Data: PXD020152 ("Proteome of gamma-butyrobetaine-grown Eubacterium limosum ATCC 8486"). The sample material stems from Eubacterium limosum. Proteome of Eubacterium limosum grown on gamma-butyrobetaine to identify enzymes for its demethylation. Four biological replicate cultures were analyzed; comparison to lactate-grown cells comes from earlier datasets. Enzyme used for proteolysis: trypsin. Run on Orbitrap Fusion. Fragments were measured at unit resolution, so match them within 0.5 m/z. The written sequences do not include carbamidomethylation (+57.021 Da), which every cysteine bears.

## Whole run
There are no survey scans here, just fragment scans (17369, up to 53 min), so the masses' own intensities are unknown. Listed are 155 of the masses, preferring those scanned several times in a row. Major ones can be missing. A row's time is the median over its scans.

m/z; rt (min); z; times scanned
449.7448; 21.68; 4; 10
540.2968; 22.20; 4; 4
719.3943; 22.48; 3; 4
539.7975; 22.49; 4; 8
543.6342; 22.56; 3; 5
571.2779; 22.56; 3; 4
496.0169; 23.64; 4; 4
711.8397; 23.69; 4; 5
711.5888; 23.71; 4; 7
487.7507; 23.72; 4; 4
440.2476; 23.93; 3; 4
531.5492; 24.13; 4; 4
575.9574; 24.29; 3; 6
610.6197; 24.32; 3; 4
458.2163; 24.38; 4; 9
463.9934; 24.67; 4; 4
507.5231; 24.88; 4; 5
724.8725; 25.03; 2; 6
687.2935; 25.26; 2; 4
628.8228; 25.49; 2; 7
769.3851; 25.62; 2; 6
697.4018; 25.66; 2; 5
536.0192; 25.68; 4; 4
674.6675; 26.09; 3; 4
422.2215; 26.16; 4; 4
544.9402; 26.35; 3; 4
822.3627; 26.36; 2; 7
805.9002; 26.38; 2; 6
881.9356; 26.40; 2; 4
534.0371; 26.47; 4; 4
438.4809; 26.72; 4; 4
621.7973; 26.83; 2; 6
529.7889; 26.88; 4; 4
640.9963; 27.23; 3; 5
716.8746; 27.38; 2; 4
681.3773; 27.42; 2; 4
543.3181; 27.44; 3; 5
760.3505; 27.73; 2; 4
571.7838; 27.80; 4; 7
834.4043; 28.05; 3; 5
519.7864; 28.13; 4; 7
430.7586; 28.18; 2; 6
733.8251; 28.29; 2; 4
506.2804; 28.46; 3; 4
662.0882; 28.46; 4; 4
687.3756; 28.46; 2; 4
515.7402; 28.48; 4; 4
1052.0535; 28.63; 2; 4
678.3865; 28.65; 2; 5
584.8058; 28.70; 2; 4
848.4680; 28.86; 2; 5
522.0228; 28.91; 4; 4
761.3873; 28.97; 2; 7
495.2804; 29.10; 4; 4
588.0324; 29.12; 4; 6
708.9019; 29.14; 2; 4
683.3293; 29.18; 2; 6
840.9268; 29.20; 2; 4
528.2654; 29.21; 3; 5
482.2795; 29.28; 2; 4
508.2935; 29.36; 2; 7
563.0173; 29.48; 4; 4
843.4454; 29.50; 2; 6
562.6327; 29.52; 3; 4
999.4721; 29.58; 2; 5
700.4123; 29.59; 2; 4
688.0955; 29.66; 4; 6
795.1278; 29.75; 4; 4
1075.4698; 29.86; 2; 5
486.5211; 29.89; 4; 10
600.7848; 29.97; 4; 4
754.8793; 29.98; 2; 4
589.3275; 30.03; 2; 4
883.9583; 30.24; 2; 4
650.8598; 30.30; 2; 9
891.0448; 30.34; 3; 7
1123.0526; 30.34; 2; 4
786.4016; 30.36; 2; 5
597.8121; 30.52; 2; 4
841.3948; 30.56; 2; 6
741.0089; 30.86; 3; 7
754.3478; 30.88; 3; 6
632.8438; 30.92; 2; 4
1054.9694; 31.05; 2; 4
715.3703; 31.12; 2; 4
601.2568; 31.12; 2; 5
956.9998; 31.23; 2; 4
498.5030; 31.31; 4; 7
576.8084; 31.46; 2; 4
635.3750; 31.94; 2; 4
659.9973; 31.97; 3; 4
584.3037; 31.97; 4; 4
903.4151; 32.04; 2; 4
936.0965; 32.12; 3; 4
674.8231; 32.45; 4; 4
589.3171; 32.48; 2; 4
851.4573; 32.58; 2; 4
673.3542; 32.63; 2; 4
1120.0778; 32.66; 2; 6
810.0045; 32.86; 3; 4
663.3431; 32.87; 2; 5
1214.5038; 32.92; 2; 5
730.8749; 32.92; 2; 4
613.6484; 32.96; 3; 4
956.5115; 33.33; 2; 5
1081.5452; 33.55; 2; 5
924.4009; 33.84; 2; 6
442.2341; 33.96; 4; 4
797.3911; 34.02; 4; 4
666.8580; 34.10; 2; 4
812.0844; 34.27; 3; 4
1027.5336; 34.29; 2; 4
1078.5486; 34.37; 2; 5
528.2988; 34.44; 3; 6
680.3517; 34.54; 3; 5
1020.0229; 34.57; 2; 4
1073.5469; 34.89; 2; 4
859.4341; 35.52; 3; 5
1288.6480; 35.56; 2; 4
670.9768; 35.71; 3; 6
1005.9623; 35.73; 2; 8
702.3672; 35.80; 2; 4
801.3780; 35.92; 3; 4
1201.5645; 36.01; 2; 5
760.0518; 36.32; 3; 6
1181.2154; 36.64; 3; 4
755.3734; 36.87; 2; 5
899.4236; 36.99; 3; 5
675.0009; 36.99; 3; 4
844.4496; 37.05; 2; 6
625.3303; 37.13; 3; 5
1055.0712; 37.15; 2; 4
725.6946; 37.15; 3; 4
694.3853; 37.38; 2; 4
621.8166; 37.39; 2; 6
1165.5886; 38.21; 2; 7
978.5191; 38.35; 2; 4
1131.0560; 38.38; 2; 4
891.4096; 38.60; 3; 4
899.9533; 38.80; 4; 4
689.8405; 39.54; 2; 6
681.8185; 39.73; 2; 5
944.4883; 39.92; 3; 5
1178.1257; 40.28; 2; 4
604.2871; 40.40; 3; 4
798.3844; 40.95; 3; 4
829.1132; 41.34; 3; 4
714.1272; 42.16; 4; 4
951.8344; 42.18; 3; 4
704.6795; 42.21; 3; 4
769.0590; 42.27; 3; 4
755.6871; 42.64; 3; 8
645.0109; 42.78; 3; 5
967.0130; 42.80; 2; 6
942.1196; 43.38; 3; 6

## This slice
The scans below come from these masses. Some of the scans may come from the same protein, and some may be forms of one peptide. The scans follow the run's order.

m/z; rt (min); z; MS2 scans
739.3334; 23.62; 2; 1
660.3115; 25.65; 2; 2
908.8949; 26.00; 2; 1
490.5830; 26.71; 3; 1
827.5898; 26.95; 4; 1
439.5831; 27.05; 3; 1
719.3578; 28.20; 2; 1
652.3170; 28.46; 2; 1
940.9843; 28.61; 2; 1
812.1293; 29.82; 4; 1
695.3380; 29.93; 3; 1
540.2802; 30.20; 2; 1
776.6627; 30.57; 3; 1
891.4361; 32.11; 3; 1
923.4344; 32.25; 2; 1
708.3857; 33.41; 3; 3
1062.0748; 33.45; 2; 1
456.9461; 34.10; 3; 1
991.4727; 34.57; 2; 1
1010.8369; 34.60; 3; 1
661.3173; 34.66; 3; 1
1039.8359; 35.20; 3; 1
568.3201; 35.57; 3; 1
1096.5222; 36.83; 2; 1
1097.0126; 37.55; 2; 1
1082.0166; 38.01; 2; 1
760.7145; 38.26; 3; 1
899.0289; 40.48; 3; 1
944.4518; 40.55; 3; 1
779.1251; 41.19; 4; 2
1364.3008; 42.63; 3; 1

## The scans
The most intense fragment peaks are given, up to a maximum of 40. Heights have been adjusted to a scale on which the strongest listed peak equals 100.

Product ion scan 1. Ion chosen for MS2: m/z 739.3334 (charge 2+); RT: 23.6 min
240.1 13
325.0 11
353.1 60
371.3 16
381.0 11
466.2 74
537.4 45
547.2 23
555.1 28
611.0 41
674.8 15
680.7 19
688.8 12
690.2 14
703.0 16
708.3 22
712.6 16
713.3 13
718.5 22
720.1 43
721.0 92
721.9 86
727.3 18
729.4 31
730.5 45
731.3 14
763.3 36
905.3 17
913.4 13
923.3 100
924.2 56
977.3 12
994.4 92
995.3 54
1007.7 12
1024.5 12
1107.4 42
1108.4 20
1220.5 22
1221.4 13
Hits:
  EQILACDTEENR	99%
Matched peaks: b2-H2O = 240.1 | b3-H2O = 353.1 | b3 = 371.3 | b4-H2O = 466.2 | y4 = 547.2 | b5 = 555.1 | y10²⁺ = 611.0 | y11²⁺ = 674.8 | precursor-H2O²⁺ = 730.5 | y6 = 763.3 | y7-H2O = 905.3 | b8-H2O = 913.4 | y7 = 923.3 | y7 iso1 = 924.2 | y8-NH3 = 977.3 | y8 = 994.4 | y8 iso1 = 995.3 | y9 = 1107.4 | y9 iso1 = 1108.4 | y10 = 1220.5 | y10 iso1 = 1221.4

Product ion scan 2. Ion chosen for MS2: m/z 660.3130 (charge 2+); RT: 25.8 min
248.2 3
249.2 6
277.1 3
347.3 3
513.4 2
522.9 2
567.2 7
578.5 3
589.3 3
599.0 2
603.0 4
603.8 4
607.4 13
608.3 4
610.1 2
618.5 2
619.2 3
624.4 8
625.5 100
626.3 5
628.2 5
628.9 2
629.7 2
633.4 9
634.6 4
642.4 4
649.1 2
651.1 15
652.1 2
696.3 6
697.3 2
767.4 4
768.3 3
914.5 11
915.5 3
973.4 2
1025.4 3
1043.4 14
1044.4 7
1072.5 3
Hits:
  YLEM[Oxidation]AEGYVTK	99%
Matched peaks: y2 = 248.2 | a2 = 249.2 | b2 = 277.1 | y3 = 347.3 | y5 = 567.2 | b5 = 624.4 | precursor-H2O²⁺ = 651.1 | y6 = 696.3 | y6 iso1 = 697.3 | y7 = 767.4 | y8 = 914.5 | y8 iso1 = 915.5 | b8 = 973.4 | y9-H2O = 1025.4 | y9 = 1043.4 | b9 = 1072.5

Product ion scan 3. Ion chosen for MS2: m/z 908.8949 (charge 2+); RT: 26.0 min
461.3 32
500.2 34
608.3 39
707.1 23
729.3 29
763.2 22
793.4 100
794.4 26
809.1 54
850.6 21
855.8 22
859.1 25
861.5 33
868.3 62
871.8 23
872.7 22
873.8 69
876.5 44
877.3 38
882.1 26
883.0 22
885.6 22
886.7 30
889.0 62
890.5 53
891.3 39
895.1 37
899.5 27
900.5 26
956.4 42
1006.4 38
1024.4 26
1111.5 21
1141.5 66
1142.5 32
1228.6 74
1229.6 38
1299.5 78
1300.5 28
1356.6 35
Hits:
  EAMDAASGQYGQFDGAAK	90%
Matched peaks: y5 = 461.3 | b5-H2O = 500.2 | y6 = 608.3 | y8 = 793.4 | y8 iso1 = 794.4 | y16²⁺ = 809.1 | b9 = 861.5 | y9 = 956.4 | b10-H2O = 1006.4 | b10 = 1024.4 | y11 = 1141.5 | y11 iso1 = 1142.5 | y12 = 1228.6 | y12 iso1 = 1229.6 | y13 = 1299.5 | y13 iso1 = 1300.5 | b13 = 1356.6

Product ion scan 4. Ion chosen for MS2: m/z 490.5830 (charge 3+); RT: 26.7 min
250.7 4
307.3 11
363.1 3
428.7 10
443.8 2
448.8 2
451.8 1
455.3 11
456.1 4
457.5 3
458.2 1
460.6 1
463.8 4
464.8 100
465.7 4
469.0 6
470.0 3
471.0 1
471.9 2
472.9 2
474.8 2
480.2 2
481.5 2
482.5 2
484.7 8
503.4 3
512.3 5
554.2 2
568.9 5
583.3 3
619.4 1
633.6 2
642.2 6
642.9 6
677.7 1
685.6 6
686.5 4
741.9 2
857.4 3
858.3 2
Hits:
  VSFIHTGDLHMGR	99%
Matched peaks: y4²⁺ = 250.7 | y5²⁺ = 307.3 | y3 = 363.1 | y11³⁺ = 428.7 | y8²⁺ = 443.8 | precursor-H2O³⁺ = 484.7 | y9²⁺ = 512.3 | b10²⁺ = 554.2 | y10²⁺ = 568.9 | y11²⁺ = 642.2 | b8 = 857.4 | b8 iso1 = 858.3

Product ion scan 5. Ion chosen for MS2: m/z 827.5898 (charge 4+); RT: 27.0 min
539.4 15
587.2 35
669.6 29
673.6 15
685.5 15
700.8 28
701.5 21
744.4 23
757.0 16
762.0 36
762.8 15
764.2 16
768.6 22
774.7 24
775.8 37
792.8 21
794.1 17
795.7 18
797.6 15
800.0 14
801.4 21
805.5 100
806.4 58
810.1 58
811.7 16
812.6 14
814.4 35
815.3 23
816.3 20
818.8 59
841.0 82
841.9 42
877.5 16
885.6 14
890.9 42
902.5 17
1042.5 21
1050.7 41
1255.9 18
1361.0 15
Hits:
  MEYSHEVNSMCCVASNAN[Deamidated]HGCAPIPEEGR	50%
  MEYSHEVNSMCCVASN[Deamidated]ANHGCAPIPEEGR	35%
The doubt is over which residue is modified.
Matched peaks under the best match: b9²⁺ = 539.4 | y5 = 587.2 | y12²⁺ = 669.6 | y20³⁺ = 744.4 | y14²⁺ = 762.0 | y7 = 797.6 | y15²⁺ = 805.5 | y22³⁺ = 811.7 | b13²⁺ or b21³⁺ = 814.4 | y16²⁺ = 841.0 | y17²⁺ = 890.9 | y19²⁺ = 1050.7 | b22²⁺ = 1255.9 | b24²⁺ = 1361.0

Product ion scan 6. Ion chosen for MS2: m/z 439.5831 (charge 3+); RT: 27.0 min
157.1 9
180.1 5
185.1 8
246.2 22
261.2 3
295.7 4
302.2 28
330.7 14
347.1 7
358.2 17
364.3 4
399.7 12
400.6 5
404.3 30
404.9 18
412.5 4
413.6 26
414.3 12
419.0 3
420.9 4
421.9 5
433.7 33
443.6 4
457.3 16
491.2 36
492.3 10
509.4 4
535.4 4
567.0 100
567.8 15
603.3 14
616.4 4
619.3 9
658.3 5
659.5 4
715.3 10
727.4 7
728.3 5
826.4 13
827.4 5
Hits:
  AIDKLWVSGATR	99%
Matched peaks: a2 or y1-H2O = 157.1 | b2 = 185.1 | y5²⁺ = 246.2 | y6²⁺ = 295.7 | y3 = 347.1 | b6²⁺ = 364.3 | y4 = 404.3 | b7-H2O²⁺ = 404.9 | b7²⁺ = 413.6 | precursor-H2O³⁺ = 433.7 | b8²⁺ = 457.3 | y5 = 491.2 | y5 iso1 = 492.3 | y9²⁺ = 509.4 | y10²⁺ = 567.0 | b6 = 727.4 | b7 = 826.4 | b7 iso1 = 827.4

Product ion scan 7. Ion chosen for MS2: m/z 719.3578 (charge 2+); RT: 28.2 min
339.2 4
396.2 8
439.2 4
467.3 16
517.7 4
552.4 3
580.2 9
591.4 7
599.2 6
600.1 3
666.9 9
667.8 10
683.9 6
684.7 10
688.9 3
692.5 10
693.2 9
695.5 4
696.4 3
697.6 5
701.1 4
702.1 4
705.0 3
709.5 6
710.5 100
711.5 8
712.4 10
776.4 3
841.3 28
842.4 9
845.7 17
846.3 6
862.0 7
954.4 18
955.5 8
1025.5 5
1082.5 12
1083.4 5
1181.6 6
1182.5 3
Hits:
  QQVGAIELCYEK	99%
Matched peaks: b3-NH3 = 339.2 | b4-NH3 = 396.2 | y3 = 439.2 | b5-NH3 = 467.3 | b6-NH3 = 580.2 | y10²⁺ = 591.4 | y4 = 599.2 | precursor-H2O²⁺ = 710.5 | y5 = 712.4 | y6 = 841.3 | y6 iso1 = 842.4 | y7 = 954.4 | y7 iso1 = 955.5 | y8 = 1025.5 | y9 = 1082.5 | y9 iso1 = 1083.4 | y10 = 1181.6 | y10 iso1 = 1182.5

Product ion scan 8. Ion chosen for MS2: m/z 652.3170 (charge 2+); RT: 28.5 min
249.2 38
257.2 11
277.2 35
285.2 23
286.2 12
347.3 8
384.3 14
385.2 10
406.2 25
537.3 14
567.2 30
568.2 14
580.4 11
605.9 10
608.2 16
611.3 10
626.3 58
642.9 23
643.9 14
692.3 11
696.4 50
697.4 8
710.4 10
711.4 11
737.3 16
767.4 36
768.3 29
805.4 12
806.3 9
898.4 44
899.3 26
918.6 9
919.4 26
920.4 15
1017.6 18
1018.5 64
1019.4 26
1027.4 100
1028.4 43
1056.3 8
Compared with scan 2, the neutral mass is about 15.99 Da lighter. Recurring here: that scan's b2, y3, y5, y6 and y7. Moved by the same mass: scan 2's b5 to 608.2, b9 to 1056.3, y8 to 898.4, y9 to 1027.4.
Hits:
  YLEMAEGYVTK	99%
Matched peaks: a2 = 249.2 | b2 = 277.2 | y3 = 347.3 | y7²⁺ = 384.3 | b3 = 406.2 | b4 = 537.3 | y5 = 567.2 | y5 iso1 = 568.2 | b5 = 608.2 | y6 = 696.4 | y6 iso1 = 697.4 | b6 = 737.3 | y7 = 767.4 | y8 = 898.4 | y8 iso1 = 899.3 | y9 = 1027.4 | y9 iso1 = 1028.4 | b9 = 1056.3

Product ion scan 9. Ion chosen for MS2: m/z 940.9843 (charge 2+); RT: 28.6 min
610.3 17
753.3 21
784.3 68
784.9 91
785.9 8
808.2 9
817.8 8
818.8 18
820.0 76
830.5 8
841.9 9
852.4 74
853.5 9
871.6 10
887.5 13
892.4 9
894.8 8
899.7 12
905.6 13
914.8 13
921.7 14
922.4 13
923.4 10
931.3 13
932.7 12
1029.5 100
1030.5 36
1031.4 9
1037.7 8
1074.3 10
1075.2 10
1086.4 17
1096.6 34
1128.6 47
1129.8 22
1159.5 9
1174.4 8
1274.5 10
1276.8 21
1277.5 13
Hits:
  IEAPGEGVVPEQSAIDAAK	90%
Matched peaks: b8 = 753.3 | y16²⁺ = 784.3 | y17²⁺ = 820.0 | b9 = 852.4 | b9 iso1 = 853.5 | y10 = 1029.5 | y10 iso1 = 1030.5 | y11 = 1128.6 | y11 iso1 = 1129.8

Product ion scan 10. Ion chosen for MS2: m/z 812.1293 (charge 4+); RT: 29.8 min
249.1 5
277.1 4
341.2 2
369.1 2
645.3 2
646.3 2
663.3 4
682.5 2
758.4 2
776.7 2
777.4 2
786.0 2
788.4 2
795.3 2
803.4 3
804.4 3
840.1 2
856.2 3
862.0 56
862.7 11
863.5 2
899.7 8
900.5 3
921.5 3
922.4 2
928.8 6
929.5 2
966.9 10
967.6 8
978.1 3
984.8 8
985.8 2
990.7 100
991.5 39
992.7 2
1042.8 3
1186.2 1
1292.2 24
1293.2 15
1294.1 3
Hits:
  YIADSIPDSSLEIYEGETHESYVEHHPK	90%
Matched peaks: a2 = 249.1 | b2 = 277.1 | b6 = 663.3 | y22³⁺ = 862.0 | y23³⁺ = 899.7 | y15²⁺ = 921.5 | y25³⁺ = 966.9 | y16²⁺ = 978.1 | y26-H2O³⁺ or y26-NH3³⁺ = 984.8 | y26³⁺ = 990.7 | y17²⁺ = 1042.8 | y22²⁺ = 1292.2

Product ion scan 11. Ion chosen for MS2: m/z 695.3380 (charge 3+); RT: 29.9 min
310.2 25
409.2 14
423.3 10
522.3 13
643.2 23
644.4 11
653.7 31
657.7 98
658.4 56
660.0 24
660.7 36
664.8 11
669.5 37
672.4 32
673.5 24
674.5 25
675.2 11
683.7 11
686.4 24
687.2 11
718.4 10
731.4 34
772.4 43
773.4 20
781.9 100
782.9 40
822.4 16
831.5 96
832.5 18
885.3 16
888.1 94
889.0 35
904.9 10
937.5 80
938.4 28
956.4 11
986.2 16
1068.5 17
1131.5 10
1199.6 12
Hits:
  IPVLVTAGSDDMIEDDHTR	99%
Matched peaks: b3 = 310.2 | b4 = 423.3 | b5 = 522.3 | y5 = 643.2 | y5 iso1 = 644.4 | y18³⁺ = 657.7 | y11-H2O²⁺ = 658.4 | y13²⁺ = 731.4 | y6 = 772.4 | y6 iso1 = 773.4 | y14²⁺ = 781.9 | y15-H2O²⁺ = 822.4 | y15²⁺ = 831.5 | y7 = 885.3 | y16²⁺ = 888.1 | b17²⁺ = 904.9 | y17²⁺ = 937.5 | y18²⁺ = 986.2 | b11 = 1068.5 | y9 = 1131.5 | b12 = 1199.6

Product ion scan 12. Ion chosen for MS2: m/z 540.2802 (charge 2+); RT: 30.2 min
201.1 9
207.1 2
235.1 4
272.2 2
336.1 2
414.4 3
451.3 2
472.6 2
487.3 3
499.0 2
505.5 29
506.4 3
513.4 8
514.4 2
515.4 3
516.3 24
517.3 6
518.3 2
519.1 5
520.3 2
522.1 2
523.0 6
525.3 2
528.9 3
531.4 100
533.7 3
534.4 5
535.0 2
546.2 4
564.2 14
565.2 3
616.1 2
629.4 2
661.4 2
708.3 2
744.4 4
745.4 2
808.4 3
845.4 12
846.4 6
Hits:
  AYTDLPFPR	99%
Matched peaks: a2 = 207.1 | b2 = 235.1 | y2 = 272.2 | y4 = 516.3 | y4 iso1 = 517.3 | precursor-H2O²⁺ = 531.4 | b5-H2O = 546.2 | b5 = 564.2 | b5 iso1 = 565.2 | y5 = 629.4 | b6 = 661.4 | y6 = 744.4 | y6 iso1 = 745.4 | b7 = 808.4 | y7 = 845.4 | y7 iso1 = 846.4

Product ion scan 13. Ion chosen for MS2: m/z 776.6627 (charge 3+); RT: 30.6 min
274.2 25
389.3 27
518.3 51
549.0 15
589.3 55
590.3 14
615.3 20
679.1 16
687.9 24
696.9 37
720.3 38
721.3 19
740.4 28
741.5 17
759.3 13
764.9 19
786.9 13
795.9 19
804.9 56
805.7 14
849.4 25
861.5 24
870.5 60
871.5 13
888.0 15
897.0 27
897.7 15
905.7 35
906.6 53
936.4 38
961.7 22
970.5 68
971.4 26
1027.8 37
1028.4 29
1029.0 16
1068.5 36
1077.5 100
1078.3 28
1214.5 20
Hits:
  GHGDSTPVDTFDYSEMAEDVR	99%
Matched peaks: y2 = 274.2 | y3 = 389.3 | y4 = 518.3 | b11-H2O²⁺ = 549.0 | y5 = 589.3 | y5 iso1 = 590.3 | b12²⁺ = 615.3 | b13-H2O²⁺ = 687.9 | b13²⁺ = 696.9 | y6 = 720.3 | y6 iso1 = 721.3 | b14²⁺ = 740.4 | b15-H2O²⁺ = 795.9 | b15²⁺ = 804.9 | y7 = 849.4 | b16-H2O²⁺ = 861.5 | b16²⁺ = 870.5 | b17-H2O²⁺ = 897.0 | b17²⁺ = 905.7 | y8 = 936.4 | b18²⁺ = 970.5 | b19²⁺ = 1027.8 | b20-H2O²⁺ = 1068.5 | b20²⁺ = 1077.5 | y10 = 1214.5

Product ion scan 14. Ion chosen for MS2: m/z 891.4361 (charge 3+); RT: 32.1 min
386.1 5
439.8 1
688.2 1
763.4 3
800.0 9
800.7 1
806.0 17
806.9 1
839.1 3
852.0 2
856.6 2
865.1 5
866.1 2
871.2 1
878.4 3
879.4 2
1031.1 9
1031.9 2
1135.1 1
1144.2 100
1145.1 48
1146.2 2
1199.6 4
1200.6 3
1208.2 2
Hits:
  AWQPEPCTPEELDKIPDSGIVYK	60%
Matched peaks: b3 = 386.1 | y21-H2O³⁺ = 800.0 | y21³⁺ = 806.0 | y8 = 878.4 | y8 iso1 = 879.4 | y18²⁺ = 1031.1 | y20²⁺ = 1144.2

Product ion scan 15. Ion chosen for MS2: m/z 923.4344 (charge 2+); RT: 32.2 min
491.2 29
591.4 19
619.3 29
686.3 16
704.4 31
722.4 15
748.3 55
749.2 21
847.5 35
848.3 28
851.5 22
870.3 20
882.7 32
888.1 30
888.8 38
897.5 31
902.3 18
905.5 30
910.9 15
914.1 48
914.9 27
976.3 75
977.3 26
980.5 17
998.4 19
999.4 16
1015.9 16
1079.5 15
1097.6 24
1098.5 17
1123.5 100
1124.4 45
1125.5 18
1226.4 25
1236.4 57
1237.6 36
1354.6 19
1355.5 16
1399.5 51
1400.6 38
Hits: no confident match

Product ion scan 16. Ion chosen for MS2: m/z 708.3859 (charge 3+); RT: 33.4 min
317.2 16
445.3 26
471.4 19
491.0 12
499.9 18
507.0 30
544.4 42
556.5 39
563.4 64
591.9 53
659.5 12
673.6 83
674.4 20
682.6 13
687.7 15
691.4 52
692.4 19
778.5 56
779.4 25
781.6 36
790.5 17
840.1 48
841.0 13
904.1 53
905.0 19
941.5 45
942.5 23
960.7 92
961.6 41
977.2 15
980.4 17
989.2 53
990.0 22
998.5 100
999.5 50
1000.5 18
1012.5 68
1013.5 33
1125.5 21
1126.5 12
Hits:
  VALNEKDEIIGYSFVQLGK	99%
Matched peaks: y3 = 317.2 | y4 = 445.3 | y8²⁺ = 471.4 | y9-H2O²⁺ = 491.0 | y9²⁺ = 499.9 | b9²⁺ = 507.0 | y5 = 544.4 | y10²⁺ = 556.5 | b10²⁺ = 563.4 | b11²⁺ = 591.9 | b12²⁺ = 673.6 | y6 = 691.4 | y6 iso1 = 692.4 | y7 = 778.5 | y7 iso1 = 779.4 | b14-H2O²⁺ = 781.6 | b14²⁺ = 790.5 | b15²⁺ = 840.1 | b16²⁺ = 904.1 | y8 = 941.5 | y8 iso1 = 942.5 | b17²⁺ = 960.7 | y17²⁺ = 977.2 | b18²⁺ = 989.2 | y9 = 998.5 | y9 iso1 = 999.5 | b9 or y18²⁺ = 1012.5 | b10 = 1125.5 | b10 iso1 = 1126.5

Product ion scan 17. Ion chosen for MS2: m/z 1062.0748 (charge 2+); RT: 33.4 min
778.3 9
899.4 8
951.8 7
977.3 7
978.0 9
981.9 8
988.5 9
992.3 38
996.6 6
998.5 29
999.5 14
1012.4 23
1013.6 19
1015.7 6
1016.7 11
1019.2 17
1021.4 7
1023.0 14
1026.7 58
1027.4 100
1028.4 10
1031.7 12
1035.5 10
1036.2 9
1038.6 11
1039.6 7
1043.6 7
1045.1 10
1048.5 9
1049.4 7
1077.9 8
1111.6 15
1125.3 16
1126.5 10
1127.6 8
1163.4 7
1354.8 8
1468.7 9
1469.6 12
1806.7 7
The same neutral mass as scan 16, in a different charge state and at about the same time. The peaks in common include scan 16's b10, y7, y9 and y17²⁺.
Hits:
  VALNEKDEIIGYSFVQLGK	90%
Matched peaks: y7 = 778.3 | b8 = 899.4 | y17²⁺ = 977.3 | y9 = 998.5 | y9 iso1 = 999.5 | b9 = 1012.4 | y10 = 1111.6 | b10 = 1125.3 | b10 iso1 = 1126.5 | y13 = 1468.7 | b16 = 1806.7

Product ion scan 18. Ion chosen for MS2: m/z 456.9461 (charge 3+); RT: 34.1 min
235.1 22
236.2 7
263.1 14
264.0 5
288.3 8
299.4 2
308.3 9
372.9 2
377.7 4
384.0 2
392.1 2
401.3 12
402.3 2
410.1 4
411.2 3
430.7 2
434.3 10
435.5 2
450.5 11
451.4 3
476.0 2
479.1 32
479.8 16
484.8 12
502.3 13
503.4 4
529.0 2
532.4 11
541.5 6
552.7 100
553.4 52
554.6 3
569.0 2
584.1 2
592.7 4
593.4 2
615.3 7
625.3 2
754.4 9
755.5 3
Hits:
  ALQAAGLEITLIR	99%
Matched peaks: y2 = 288.3 | y5²⁺ = 308.3 | y6²⁺ = 372.9 | b8²⁺ = 377.7 | y3 = 401.3 | y3 iso1 = 402.3 | b9²⁺ = 434.3 | y4 = 502.3 | y4 iso1 = 503.4 | b11-H2O²⁺ = 532.4 | b11²⁺ = 541.5 | y11²⁺ = 592.7 | y5 = 615.3 | b7 = 625.3 | b8 = 754.4 | b8 iso1 = 755.5

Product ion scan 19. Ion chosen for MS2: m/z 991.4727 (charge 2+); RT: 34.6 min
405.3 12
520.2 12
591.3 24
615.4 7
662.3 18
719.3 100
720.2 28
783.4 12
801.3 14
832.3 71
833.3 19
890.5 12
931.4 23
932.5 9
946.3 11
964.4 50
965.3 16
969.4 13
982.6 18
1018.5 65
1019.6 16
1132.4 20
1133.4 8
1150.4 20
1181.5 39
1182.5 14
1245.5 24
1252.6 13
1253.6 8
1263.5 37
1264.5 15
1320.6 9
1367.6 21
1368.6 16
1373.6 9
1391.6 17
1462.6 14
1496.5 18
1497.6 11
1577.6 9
Hits:
  SDLGLEDAYSVLGAADSGNK	99%
Matched peaks: y4 = 405.3 | y5 = 520.2 | y6 = 591.3 | b6 = 615.4 | y7 = 662.3 | y8 = 719.3 | y8 iso1 = 720.2 | b8-H2O = 783.4 | b8 = 801.3 | y9 = 832.3 | y9 iso1 = 833.3 | y18²⁺ = 890.5 | y10 = 931.4 | y10 iso1 = 932.5 | b9-H2O = 946.3 | b9 = 964.4 | b9 iso1 = 965.3 | precursor-H2O²⁺ = 982.6 | y11 = 1018.5 | y11 iso1 = 1019.6 | b11-H2O = 1132.4 | b11-H2O iso1 = 1133.4 | b11 = 1150.4 | y12 = 1181.5 | y12 iso1 = 1182.5 | b12-H2O = 1245.5 | y13 = 1252.6 | y13 iso1 = 1253.6 | b12 = 1263.5 | b12 iso1 = 1264.5 | b13 = 1320.6 | y14 = 1367.6 | y14 iso1 = 1368.6 | b14-H2O = 1373.6 | b14 = 1391.6 | b15 = 1462.6 | y15 = 1496.5 | y15 iso1 = 1497.6 | b16 = 1577.6

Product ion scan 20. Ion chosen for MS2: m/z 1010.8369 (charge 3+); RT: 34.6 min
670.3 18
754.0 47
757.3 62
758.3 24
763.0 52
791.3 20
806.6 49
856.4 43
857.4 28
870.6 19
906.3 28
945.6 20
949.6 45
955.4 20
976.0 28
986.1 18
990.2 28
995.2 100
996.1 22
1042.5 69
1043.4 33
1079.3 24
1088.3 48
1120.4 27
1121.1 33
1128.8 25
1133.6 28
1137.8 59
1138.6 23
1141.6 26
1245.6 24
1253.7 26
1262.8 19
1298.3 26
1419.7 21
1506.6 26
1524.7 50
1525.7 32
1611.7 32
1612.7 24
Hits:
  DTAKDFITQLSAQSPASQVSVVSYASDSK	99%
Matched peaks: y6 = 670.3 | b14²⁺ = 754.0 | y7 = 757.3 | y7 iso1 = 758.3 | y15²⁺ = 763.0 | b7 = 791.3 | y16²⁺ = 806.6 | y8 = 856.4 | y8 iso1 = 857.4 | y17²⁺ = 870.6 | y18²⁺ = 906.3 | b18²⁺ = 945.6 | y19²⁺ = 949.6 | y9 = 955.4 | b19-H2O²⁺ = 986.1 | b19²⁺ = 995.2 | y10 = 1042.5 | y10 iso1 = 1043.4 | b21²⁺ = 1088.3 | y22²⁺ = 1120.4 | b22-H2O²⁺ = 1128.8 | b10 = 1133.6 | b22²⁺ = 1137.8 | y11 = 1141.6 | b24-H2O²⁺ = 1253.7 | b24²⁺ = 1262.8 | b25²⁺ = 1298.3 | b13 = 1419.7 | b14 = 1506.6 | y15 = 1524.7 | y15 iso1 = 1525.7 | y16 = 1611.7 | y16 iso1 = 1612.7

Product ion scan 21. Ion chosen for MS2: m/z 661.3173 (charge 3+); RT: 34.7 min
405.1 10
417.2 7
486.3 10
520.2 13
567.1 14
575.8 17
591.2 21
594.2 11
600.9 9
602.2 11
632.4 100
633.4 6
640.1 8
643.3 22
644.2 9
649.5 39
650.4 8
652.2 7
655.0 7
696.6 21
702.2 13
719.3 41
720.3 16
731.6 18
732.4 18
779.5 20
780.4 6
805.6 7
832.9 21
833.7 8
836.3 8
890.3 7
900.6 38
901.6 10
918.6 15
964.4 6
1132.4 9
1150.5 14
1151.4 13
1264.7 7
The same neutral mass as scan 19, in a different charge state and at about the same time. Recurring here: that scan's b9, b11, y4, y5, y6, y8 and y18²⁺.
Hits:
  SDLGLEDAYSVLGAADSGNK	99%
Matched peaks: y4 = 405.1 | y9²⁺ = 417.2 | b5 = 486.3 | y5 = 520.2 | b11²⁺ = 575.8 | y6 = 591.2 | b12²⁺ = 632.4 | b14²⁺ = 696.6 | y8-NH3 = 702.2 | y8 = 719.3 | y8 iso1 = 720.3 | b15²⁺ = 731.6 | y16²⁺ = 805.6 | b17²⁺ = 832.9 | y18²⁺ = 890.3 | b19²⁺ = 918.6 | b9 = 964.4 | b11 = 1150.5

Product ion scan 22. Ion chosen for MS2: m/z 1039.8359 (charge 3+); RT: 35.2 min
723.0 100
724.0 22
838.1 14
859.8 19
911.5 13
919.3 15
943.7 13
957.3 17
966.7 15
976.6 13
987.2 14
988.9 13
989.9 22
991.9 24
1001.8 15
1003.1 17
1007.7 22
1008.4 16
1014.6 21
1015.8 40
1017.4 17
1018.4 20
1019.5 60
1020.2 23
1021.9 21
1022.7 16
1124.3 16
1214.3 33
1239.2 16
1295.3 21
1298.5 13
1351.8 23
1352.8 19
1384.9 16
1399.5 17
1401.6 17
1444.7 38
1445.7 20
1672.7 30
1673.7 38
Hits:
  NSNVILIDDKTDASGEPQDGEDIILDAMK isolated at M+1	80%
Matched peaks: y13²⁺ = 723.0 | y16²⁺ = 859.8 | y28³⁺ = 1001.8 | y19²⁺ = 1003.1 | y21²⁺ = 1124.3 | b23²⁺ = 1214.3 | y24²⁺ = 1295.3 | y25²⁺ = 1351.8 | b26²⁺ = 1384.9 | b13 = 1399.5 | y26²⁺ = 1401.6 | y13 = 1444.7 | y13 iso1 = 1445.7 | b16 = 1672.7 | b16 iso1 = 1673.7

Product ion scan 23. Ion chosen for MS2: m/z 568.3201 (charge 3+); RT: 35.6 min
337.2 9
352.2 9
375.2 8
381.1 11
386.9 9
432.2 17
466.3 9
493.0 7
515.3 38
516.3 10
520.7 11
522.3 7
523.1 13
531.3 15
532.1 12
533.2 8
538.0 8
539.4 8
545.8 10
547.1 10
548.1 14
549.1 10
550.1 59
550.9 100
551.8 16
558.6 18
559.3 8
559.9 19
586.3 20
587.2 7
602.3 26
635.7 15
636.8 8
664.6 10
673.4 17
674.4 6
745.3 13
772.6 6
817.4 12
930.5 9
Hits: unidentified

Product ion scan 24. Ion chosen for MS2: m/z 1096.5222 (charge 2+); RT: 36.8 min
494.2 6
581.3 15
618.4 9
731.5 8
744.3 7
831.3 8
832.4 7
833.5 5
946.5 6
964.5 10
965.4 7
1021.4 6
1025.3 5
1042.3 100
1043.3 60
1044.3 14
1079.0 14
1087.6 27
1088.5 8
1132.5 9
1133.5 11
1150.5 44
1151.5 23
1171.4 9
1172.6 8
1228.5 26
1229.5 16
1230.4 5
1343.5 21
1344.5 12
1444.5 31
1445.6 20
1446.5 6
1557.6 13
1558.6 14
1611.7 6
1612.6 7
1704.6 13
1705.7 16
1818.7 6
Hits:
  QFVIFLTDGEPNSYSGFDR	99%
Matched peaks: y4 = 494.2 | y5 = 581.3 | b5-NH3 = 618.4 | b6-NH3 = 731.5 | y6 = 744.3 | y7 = 831.3 | b8-H2O = 946.5 | b8 = 964.5 | b8 iso1 = 965.4 | b9 = 1021.4 | y9-NH3 = 1025.3 | y9 = 1042.3 | y9 iso1 = 1043.3 | precursor-H2O²⁺ = 1087.6 | b10-H2O = 1132.5 | b10-NH3 = 1133.5 | b10 = 1150.5 | b10 iso1 = 1151.5 | y10 = 1171.4 | y11 = 1228.5 | y11 iso1 = 1229.5 | y12 = 1343.5 | y13 = 1444.5 | y13 iso1 = 1445.6 | y14 = 1557.6 | y14 iso1 = 1558.6 | b14 = 1611.7 | b14 iso1 = 1612.6 | y15 = 1704.6 | y15 iso1 = 1705.7

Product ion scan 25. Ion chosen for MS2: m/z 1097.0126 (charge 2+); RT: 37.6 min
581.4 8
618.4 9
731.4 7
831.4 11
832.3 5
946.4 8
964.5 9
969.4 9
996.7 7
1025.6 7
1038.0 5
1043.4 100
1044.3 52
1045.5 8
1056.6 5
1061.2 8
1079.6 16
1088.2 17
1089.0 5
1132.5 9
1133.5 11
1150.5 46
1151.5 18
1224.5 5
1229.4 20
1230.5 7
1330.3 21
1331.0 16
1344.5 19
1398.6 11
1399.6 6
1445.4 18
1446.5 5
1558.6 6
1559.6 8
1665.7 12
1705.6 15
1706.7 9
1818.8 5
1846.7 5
Against scan 24, the neutral mass is about 0.98 Da heavier. Shared peaks include scan 24's b8, b10 and y5.
Hits:
  QFVIFLTDGEPN[Deamidated]SYSGFDR	90%
Matched peaks: y5 = 581.4 | b5-NH3 = 618.4 | b6-NH3 = 731.4 | b7-H2O or y7 = 831.4 | y8 = 946.4 | b8 = 964.5 | y9 = 1043.4 | y9 iso1 = 1044.3 | precursor-H2O²⁺ = 1088.2 | b10-H2O = 1132.5 | b10-NH3 = 1133.5 | b10 = 1150.5 | b10 iso1 = 1151.5 | y11 = 1229.4 | y12 = 1344.5 | y13 = 1445.4 | y13 iso1 = 1446.5 | y14 = 1558.6 | y15 = 1705.6 | y15 iso1 = 1706.7 | y16 = 1818.8

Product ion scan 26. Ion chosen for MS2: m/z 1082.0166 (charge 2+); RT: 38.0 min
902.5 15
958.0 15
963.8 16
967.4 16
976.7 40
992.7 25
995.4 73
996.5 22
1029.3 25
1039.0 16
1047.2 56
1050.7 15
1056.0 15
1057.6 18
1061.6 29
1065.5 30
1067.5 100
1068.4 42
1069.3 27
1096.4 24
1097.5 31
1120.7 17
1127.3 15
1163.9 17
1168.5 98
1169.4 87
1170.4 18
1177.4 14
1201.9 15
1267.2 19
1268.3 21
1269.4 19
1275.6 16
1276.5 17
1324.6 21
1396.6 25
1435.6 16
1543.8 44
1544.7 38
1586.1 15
Hits:
  YVDLEFEVTPEMSFDTIK	90%
Matched peaks: a8 = 967.4 | b8 = 995.4 | b8 iso1 = 996.5 | y9 = 1067.5 | y9 iso1 = 1068.4 | b9 = 1096.4 | y10 = 1168.5 | y10 iso1 = 1169.4 | y12 = 1396.6 | b12-H2O = 1435.6 | y13 = 1543.8 | y13 iso1 = 1544.7

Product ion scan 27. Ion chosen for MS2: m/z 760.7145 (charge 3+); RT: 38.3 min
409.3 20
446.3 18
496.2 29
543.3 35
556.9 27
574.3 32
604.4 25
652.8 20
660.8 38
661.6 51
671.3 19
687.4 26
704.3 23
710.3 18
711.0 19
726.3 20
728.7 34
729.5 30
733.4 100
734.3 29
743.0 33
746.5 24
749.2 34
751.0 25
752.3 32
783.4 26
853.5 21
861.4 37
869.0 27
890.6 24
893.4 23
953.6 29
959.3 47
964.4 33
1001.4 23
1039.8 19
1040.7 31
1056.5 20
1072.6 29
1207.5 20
Hits: no peptide assigned

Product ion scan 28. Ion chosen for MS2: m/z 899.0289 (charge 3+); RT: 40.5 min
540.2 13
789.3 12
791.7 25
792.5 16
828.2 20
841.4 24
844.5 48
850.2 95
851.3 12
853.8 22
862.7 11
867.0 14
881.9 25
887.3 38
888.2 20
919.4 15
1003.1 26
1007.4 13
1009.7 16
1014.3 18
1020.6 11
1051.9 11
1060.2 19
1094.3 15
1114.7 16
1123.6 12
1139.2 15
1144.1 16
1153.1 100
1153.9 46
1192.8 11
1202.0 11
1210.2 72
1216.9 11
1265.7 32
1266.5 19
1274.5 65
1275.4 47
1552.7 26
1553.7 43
Hits:
  MLDMFDDNDDIQEVWHNWNEE	90%
Matched peaks: y6 = 828.2 | b14²⁺ = 841.4 | b16²⁺ = 1003.1 | y7 = 1014.3 | y16-H2O²⁺ = 1020.6 | b17²⁺ = 1060.2 | b18-H2O²⁺ = 1144.1 | b18²⁺ = 1153.1 | b19²⁺ = 1210.2 | y19-H2O²⁺ = 1216.9 | b20-H2O²⁺ = 1265.7 | b20²⁺ = 1274.5

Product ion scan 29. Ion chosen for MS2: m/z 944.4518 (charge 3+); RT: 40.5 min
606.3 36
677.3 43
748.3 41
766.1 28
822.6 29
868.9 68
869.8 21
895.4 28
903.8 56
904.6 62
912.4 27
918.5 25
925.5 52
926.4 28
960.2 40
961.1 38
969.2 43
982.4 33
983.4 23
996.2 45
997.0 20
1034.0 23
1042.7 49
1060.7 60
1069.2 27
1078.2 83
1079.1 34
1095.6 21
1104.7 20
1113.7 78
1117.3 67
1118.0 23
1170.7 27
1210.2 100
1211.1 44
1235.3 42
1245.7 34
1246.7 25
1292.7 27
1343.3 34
Hits:
  RDELSGPVQDTFYEVISFAANEDTK	90%
Matched peaks: y5 = 606.3 | y6 = 677.3 | y7 = 748.3 | b15²⁺ = 868.9 | y8 = 895.4 | y16²⁺ or b16²⁺ = 925.5 | b17²⁺ = 969.2 | y9 = 982.4 | y9 iso1 = 983.4 | b18²⁺ = 1042.7 | b19-H2O²⁺ = 1069.2 | b19²⁺ = 1078.2 | y10 = 1095.6 | b20-H2O²⁺ = 1104.7 | b20²⁺ = 1113.7 | b21²⁺ = 1170.7 | b22²⁺ = 1235.3 | b23²⁺ = 1292.7 | b24²⁺ = 1343.3

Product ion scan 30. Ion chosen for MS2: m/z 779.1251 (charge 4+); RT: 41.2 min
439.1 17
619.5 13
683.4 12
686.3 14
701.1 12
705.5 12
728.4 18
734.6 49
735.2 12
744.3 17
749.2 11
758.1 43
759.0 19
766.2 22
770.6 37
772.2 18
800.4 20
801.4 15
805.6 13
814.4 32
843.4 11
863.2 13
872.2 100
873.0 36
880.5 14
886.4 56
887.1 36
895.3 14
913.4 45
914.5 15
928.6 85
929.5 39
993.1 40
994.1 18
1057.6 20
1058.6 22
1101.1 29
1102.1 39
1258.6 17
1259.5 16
Hits:
  ELDVEDVISEEIDLNTEAAVNISEHSSR	90%
Matched peaks: b4-H2O = 439.1 | y17³⁺ = 619.5 | b6-H2O = 683.4 | y19³⁺ = 705.5 | y20³⁺ = 734.6 | y14²⁺ = 758.1 | y21³⁺ = 772.2 | b7 or b14²⁺ = 800.4 | y15²⁺ = 814.4 | y16²⁺ = 872.2 | y24³⁺ = 886.4 | b8-H2O = 895.3 | b8 = 913.4 | b8 iso1 = 914.5 | y17²⁺ = 928.6 | y18²⁺ = 993.1 | y19²⁺ = 1057.6 | y20²⁺ = 1101.1 | b11 = 1258.6 | b11 iso1 = 1259.5

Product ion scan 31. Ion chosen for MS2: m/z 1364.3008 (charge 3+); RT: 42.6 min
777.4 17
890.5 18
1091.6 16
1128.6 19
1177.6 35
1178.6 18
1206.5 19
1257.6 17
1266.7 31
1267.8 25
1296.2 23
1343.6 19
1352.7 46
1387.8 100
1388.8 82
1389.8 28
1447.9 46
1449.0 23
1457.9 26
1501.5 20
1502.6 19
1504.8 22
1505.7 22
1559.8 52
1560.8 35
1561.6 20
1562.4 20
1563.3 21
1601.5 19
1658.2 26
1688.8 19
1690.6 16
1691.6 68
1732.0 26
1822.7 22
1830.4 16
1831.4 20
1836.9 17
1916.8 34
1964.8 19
Hits:
  IFGDYDGSLDDGSSHNPYWEFEGDPLSAEIFSIGILK	90%
Matched peaks: y7 = 777.4 | y8 = 890.5 | b20²⁺ = 1128.6 | y11 = 1177.6 | y11 iso1 = 1178.6 | y21²⁺ = 1206.5 | b22-H2O²⁺ = 1257.6 | b22²⁺ = 1266.7 | b24-H2O²⁺ = 1343.6 | b24²⁺ = 1352.7 | y13 = 1387.8 | y13 iso1 = 1388.8 | b26²⁺ = 1457.9 | b27²⁺ = 1501.5 | y27²⁺ = 1504.8 | y15 = 1559.8 | y15 iso1 = 1560.8 | b29²⁺ = 1601.5 | b30²⁺ = 1658.2 | y16 = 1688.8 | y31²⁺ = 1690.6 | b33-NH3²⁺ or b33-H2O²⁺ = 1822.7 | b35²⁺ = 1916.8 | y18 = 1964.8

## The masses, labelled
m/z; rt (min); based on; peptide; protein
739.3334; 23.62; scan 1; EQILACDTEENR; DNA repair exonuclease (A0ABT5UPH1)
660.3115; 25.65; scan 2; YLEM[Oxidation]AEGYVTK; NifU homolog involved in Fe-S cluster formation (A0AAC9W3I2)
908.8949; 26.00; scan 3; EAMDAASGQYGQFDGAAK; NifU homolog involved in Fe-S cluster formation (A0AAC9W3I2)
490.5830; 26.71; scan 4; VSFIHTGDLHMGR; DNA repair exonuclease (A0ABT5UPH1)
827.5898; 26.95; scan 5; MEYSHEVNSMCCVASNAN[Deamidated]HGCAPIPEEGR (site uncertain); NifU homolog involved in Fe-S cluster formation (A0AAC9W3I2)
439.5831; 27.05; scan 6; AIDKLWVSGATR; VWA domain-containing protein (A0AAC9W357)
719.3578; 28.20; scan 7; QQVGAIELCYEK; Alpha/beta hydrolase (A0AAC9W1V3)
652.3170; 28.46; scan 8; YLEMAEGYVTK; NifU homolog involved in Fe-S cluster formation (A0AAC9W3I2)
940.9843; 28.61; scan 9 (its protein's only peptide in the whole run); IEAPGEGVVPEQSAIDAAK; FAD:protein FMN transferase (A0AAC9QVG2) (rests on one peptide)
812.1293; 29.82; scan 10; YIADSIPDSSLEIYEGETHESYVEHHPK; Alpha/beta hydrolase (A0AAC9W1V3)
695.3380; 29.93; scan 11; IPVLVTAGSDDMIEDDHTR; Alpha/beta hydrolase (A0AAC9W1V3)
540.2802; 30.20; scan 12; AYTDLPFPR; DNA repair exonuclease (A0ABT5UPH1)
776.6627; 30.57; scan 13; GHGDSTPVDTFDYSEMAEDVR; Alpha/beta hydrolase (A0AAC9W1V3)
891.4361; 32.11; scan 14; AWQPEPCTPEELDKIPDSGIVYK (uncertain); VWA domain-containing protein (A0AAC9W357), if the peptide is right
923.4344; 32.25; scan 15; no label; -
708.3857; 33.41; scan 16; VALNEKDEIIGYSFVQLGK; NifU homolog involved in Fe-S cluster formation (A0AAC9W3I2)
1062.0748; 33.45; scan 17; VALNEKDEIIGYSFVQLGK; NifU homolog involved in Fe-S cluster formation (A0AAC9W3I2)
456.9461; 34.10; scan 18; ALQAAGLEITLIR; rpsK
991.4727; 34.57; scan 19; SDLGLEDAYSVLGAADSGNK; VWA domain-containing protein (A0AAC9W357)
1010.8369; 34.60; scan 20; DTAKDFITQLSAQSPASQVSVVSYASDSK; VWA domain-containing protein (A0AAC9W357)
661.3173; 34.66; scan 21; SDLGLEDAYSVLGAADSGNK; VWA domain-containing protein (A0AAC9W357)
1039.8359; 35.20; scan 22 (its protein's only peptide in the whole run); NSNVILIDDKTDASGEPQDGEDIILDAMK isolated at M+1 (uncertain); rqcH, if the peptide is right (rests on one peptide)
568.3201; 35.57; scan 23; no label; -
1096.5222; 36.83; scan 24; QFVIFLTDGEPNSYSGFDR; VWA domain-containing protein (A0AAC9W357)
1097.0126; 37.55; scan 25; QFVIFLTDGEPN[Deamidated]SYSGFDR; VWA domain-containing protein (A0AAC9W357)
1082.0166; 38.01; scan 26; YVDLEFEVTPEMSFDTIK; DNA repair exonuclease (A0ABT5UPH1)
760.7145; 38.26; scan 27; no label; -
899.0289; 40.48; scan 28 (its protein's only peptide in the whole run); MLDMFDDNDDIQEVWHNWNEE; Probable transcriptional regulatory protein B2M23_19885 (A0AAC9QY05) (rests on one peptide)
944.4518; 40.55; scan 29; RDELSGPVQDTFYEVISFAANEDTK; VWA domain-containing protein (A0AAC9W357)
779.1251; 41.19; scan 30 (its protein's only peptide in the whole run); ELDVEDVISEEIDLNTEAAVNISEHSSR; Uncharacterized protein (A0AAC9W4P6) (rests on one peptide)
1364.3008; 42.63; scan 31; IFGDYDGSLDDGSSHNPYWEFEGDPLSAEIFSIGILK; VWA domain-containing protein (A0AAC9W357)

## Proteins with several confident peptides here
- Scans 1, 4, 12 and 26: 4 peptides of DNA repair exonuclease (PTZ04_11285, A0ABT5UPH1). These scans cover residues 3-15, 139-147 and 242-271 of its 363 residues.
- Scans 2, 3, 5, 8, 16 and 17: 4 peptides of NifU homolog involved in Fe-S cluster formation (B2M23_11430, A0AAC9W3I2). These scans cover residues 1-29, 164-193 and 206-223 of its 230 residues.
- Scans 6, 19, 20, 21, 24, 25, 29 and 31: 6 peptides of VWA domain-containing protein (B2M23_09145, A0AAC9W357). These scans cover residues 103-131, 151-201, 226-262 and 556-580 of its 687 residues. Scan 14 may belong here too.
- Scans 7, 10, 11 and 13: 4 peptides of Alpha/beta hydrolase (B2M23_02055, A0AAC9W1V3). These scans cover residues 3-14, 54-74 and 162-208 of its 219 residues.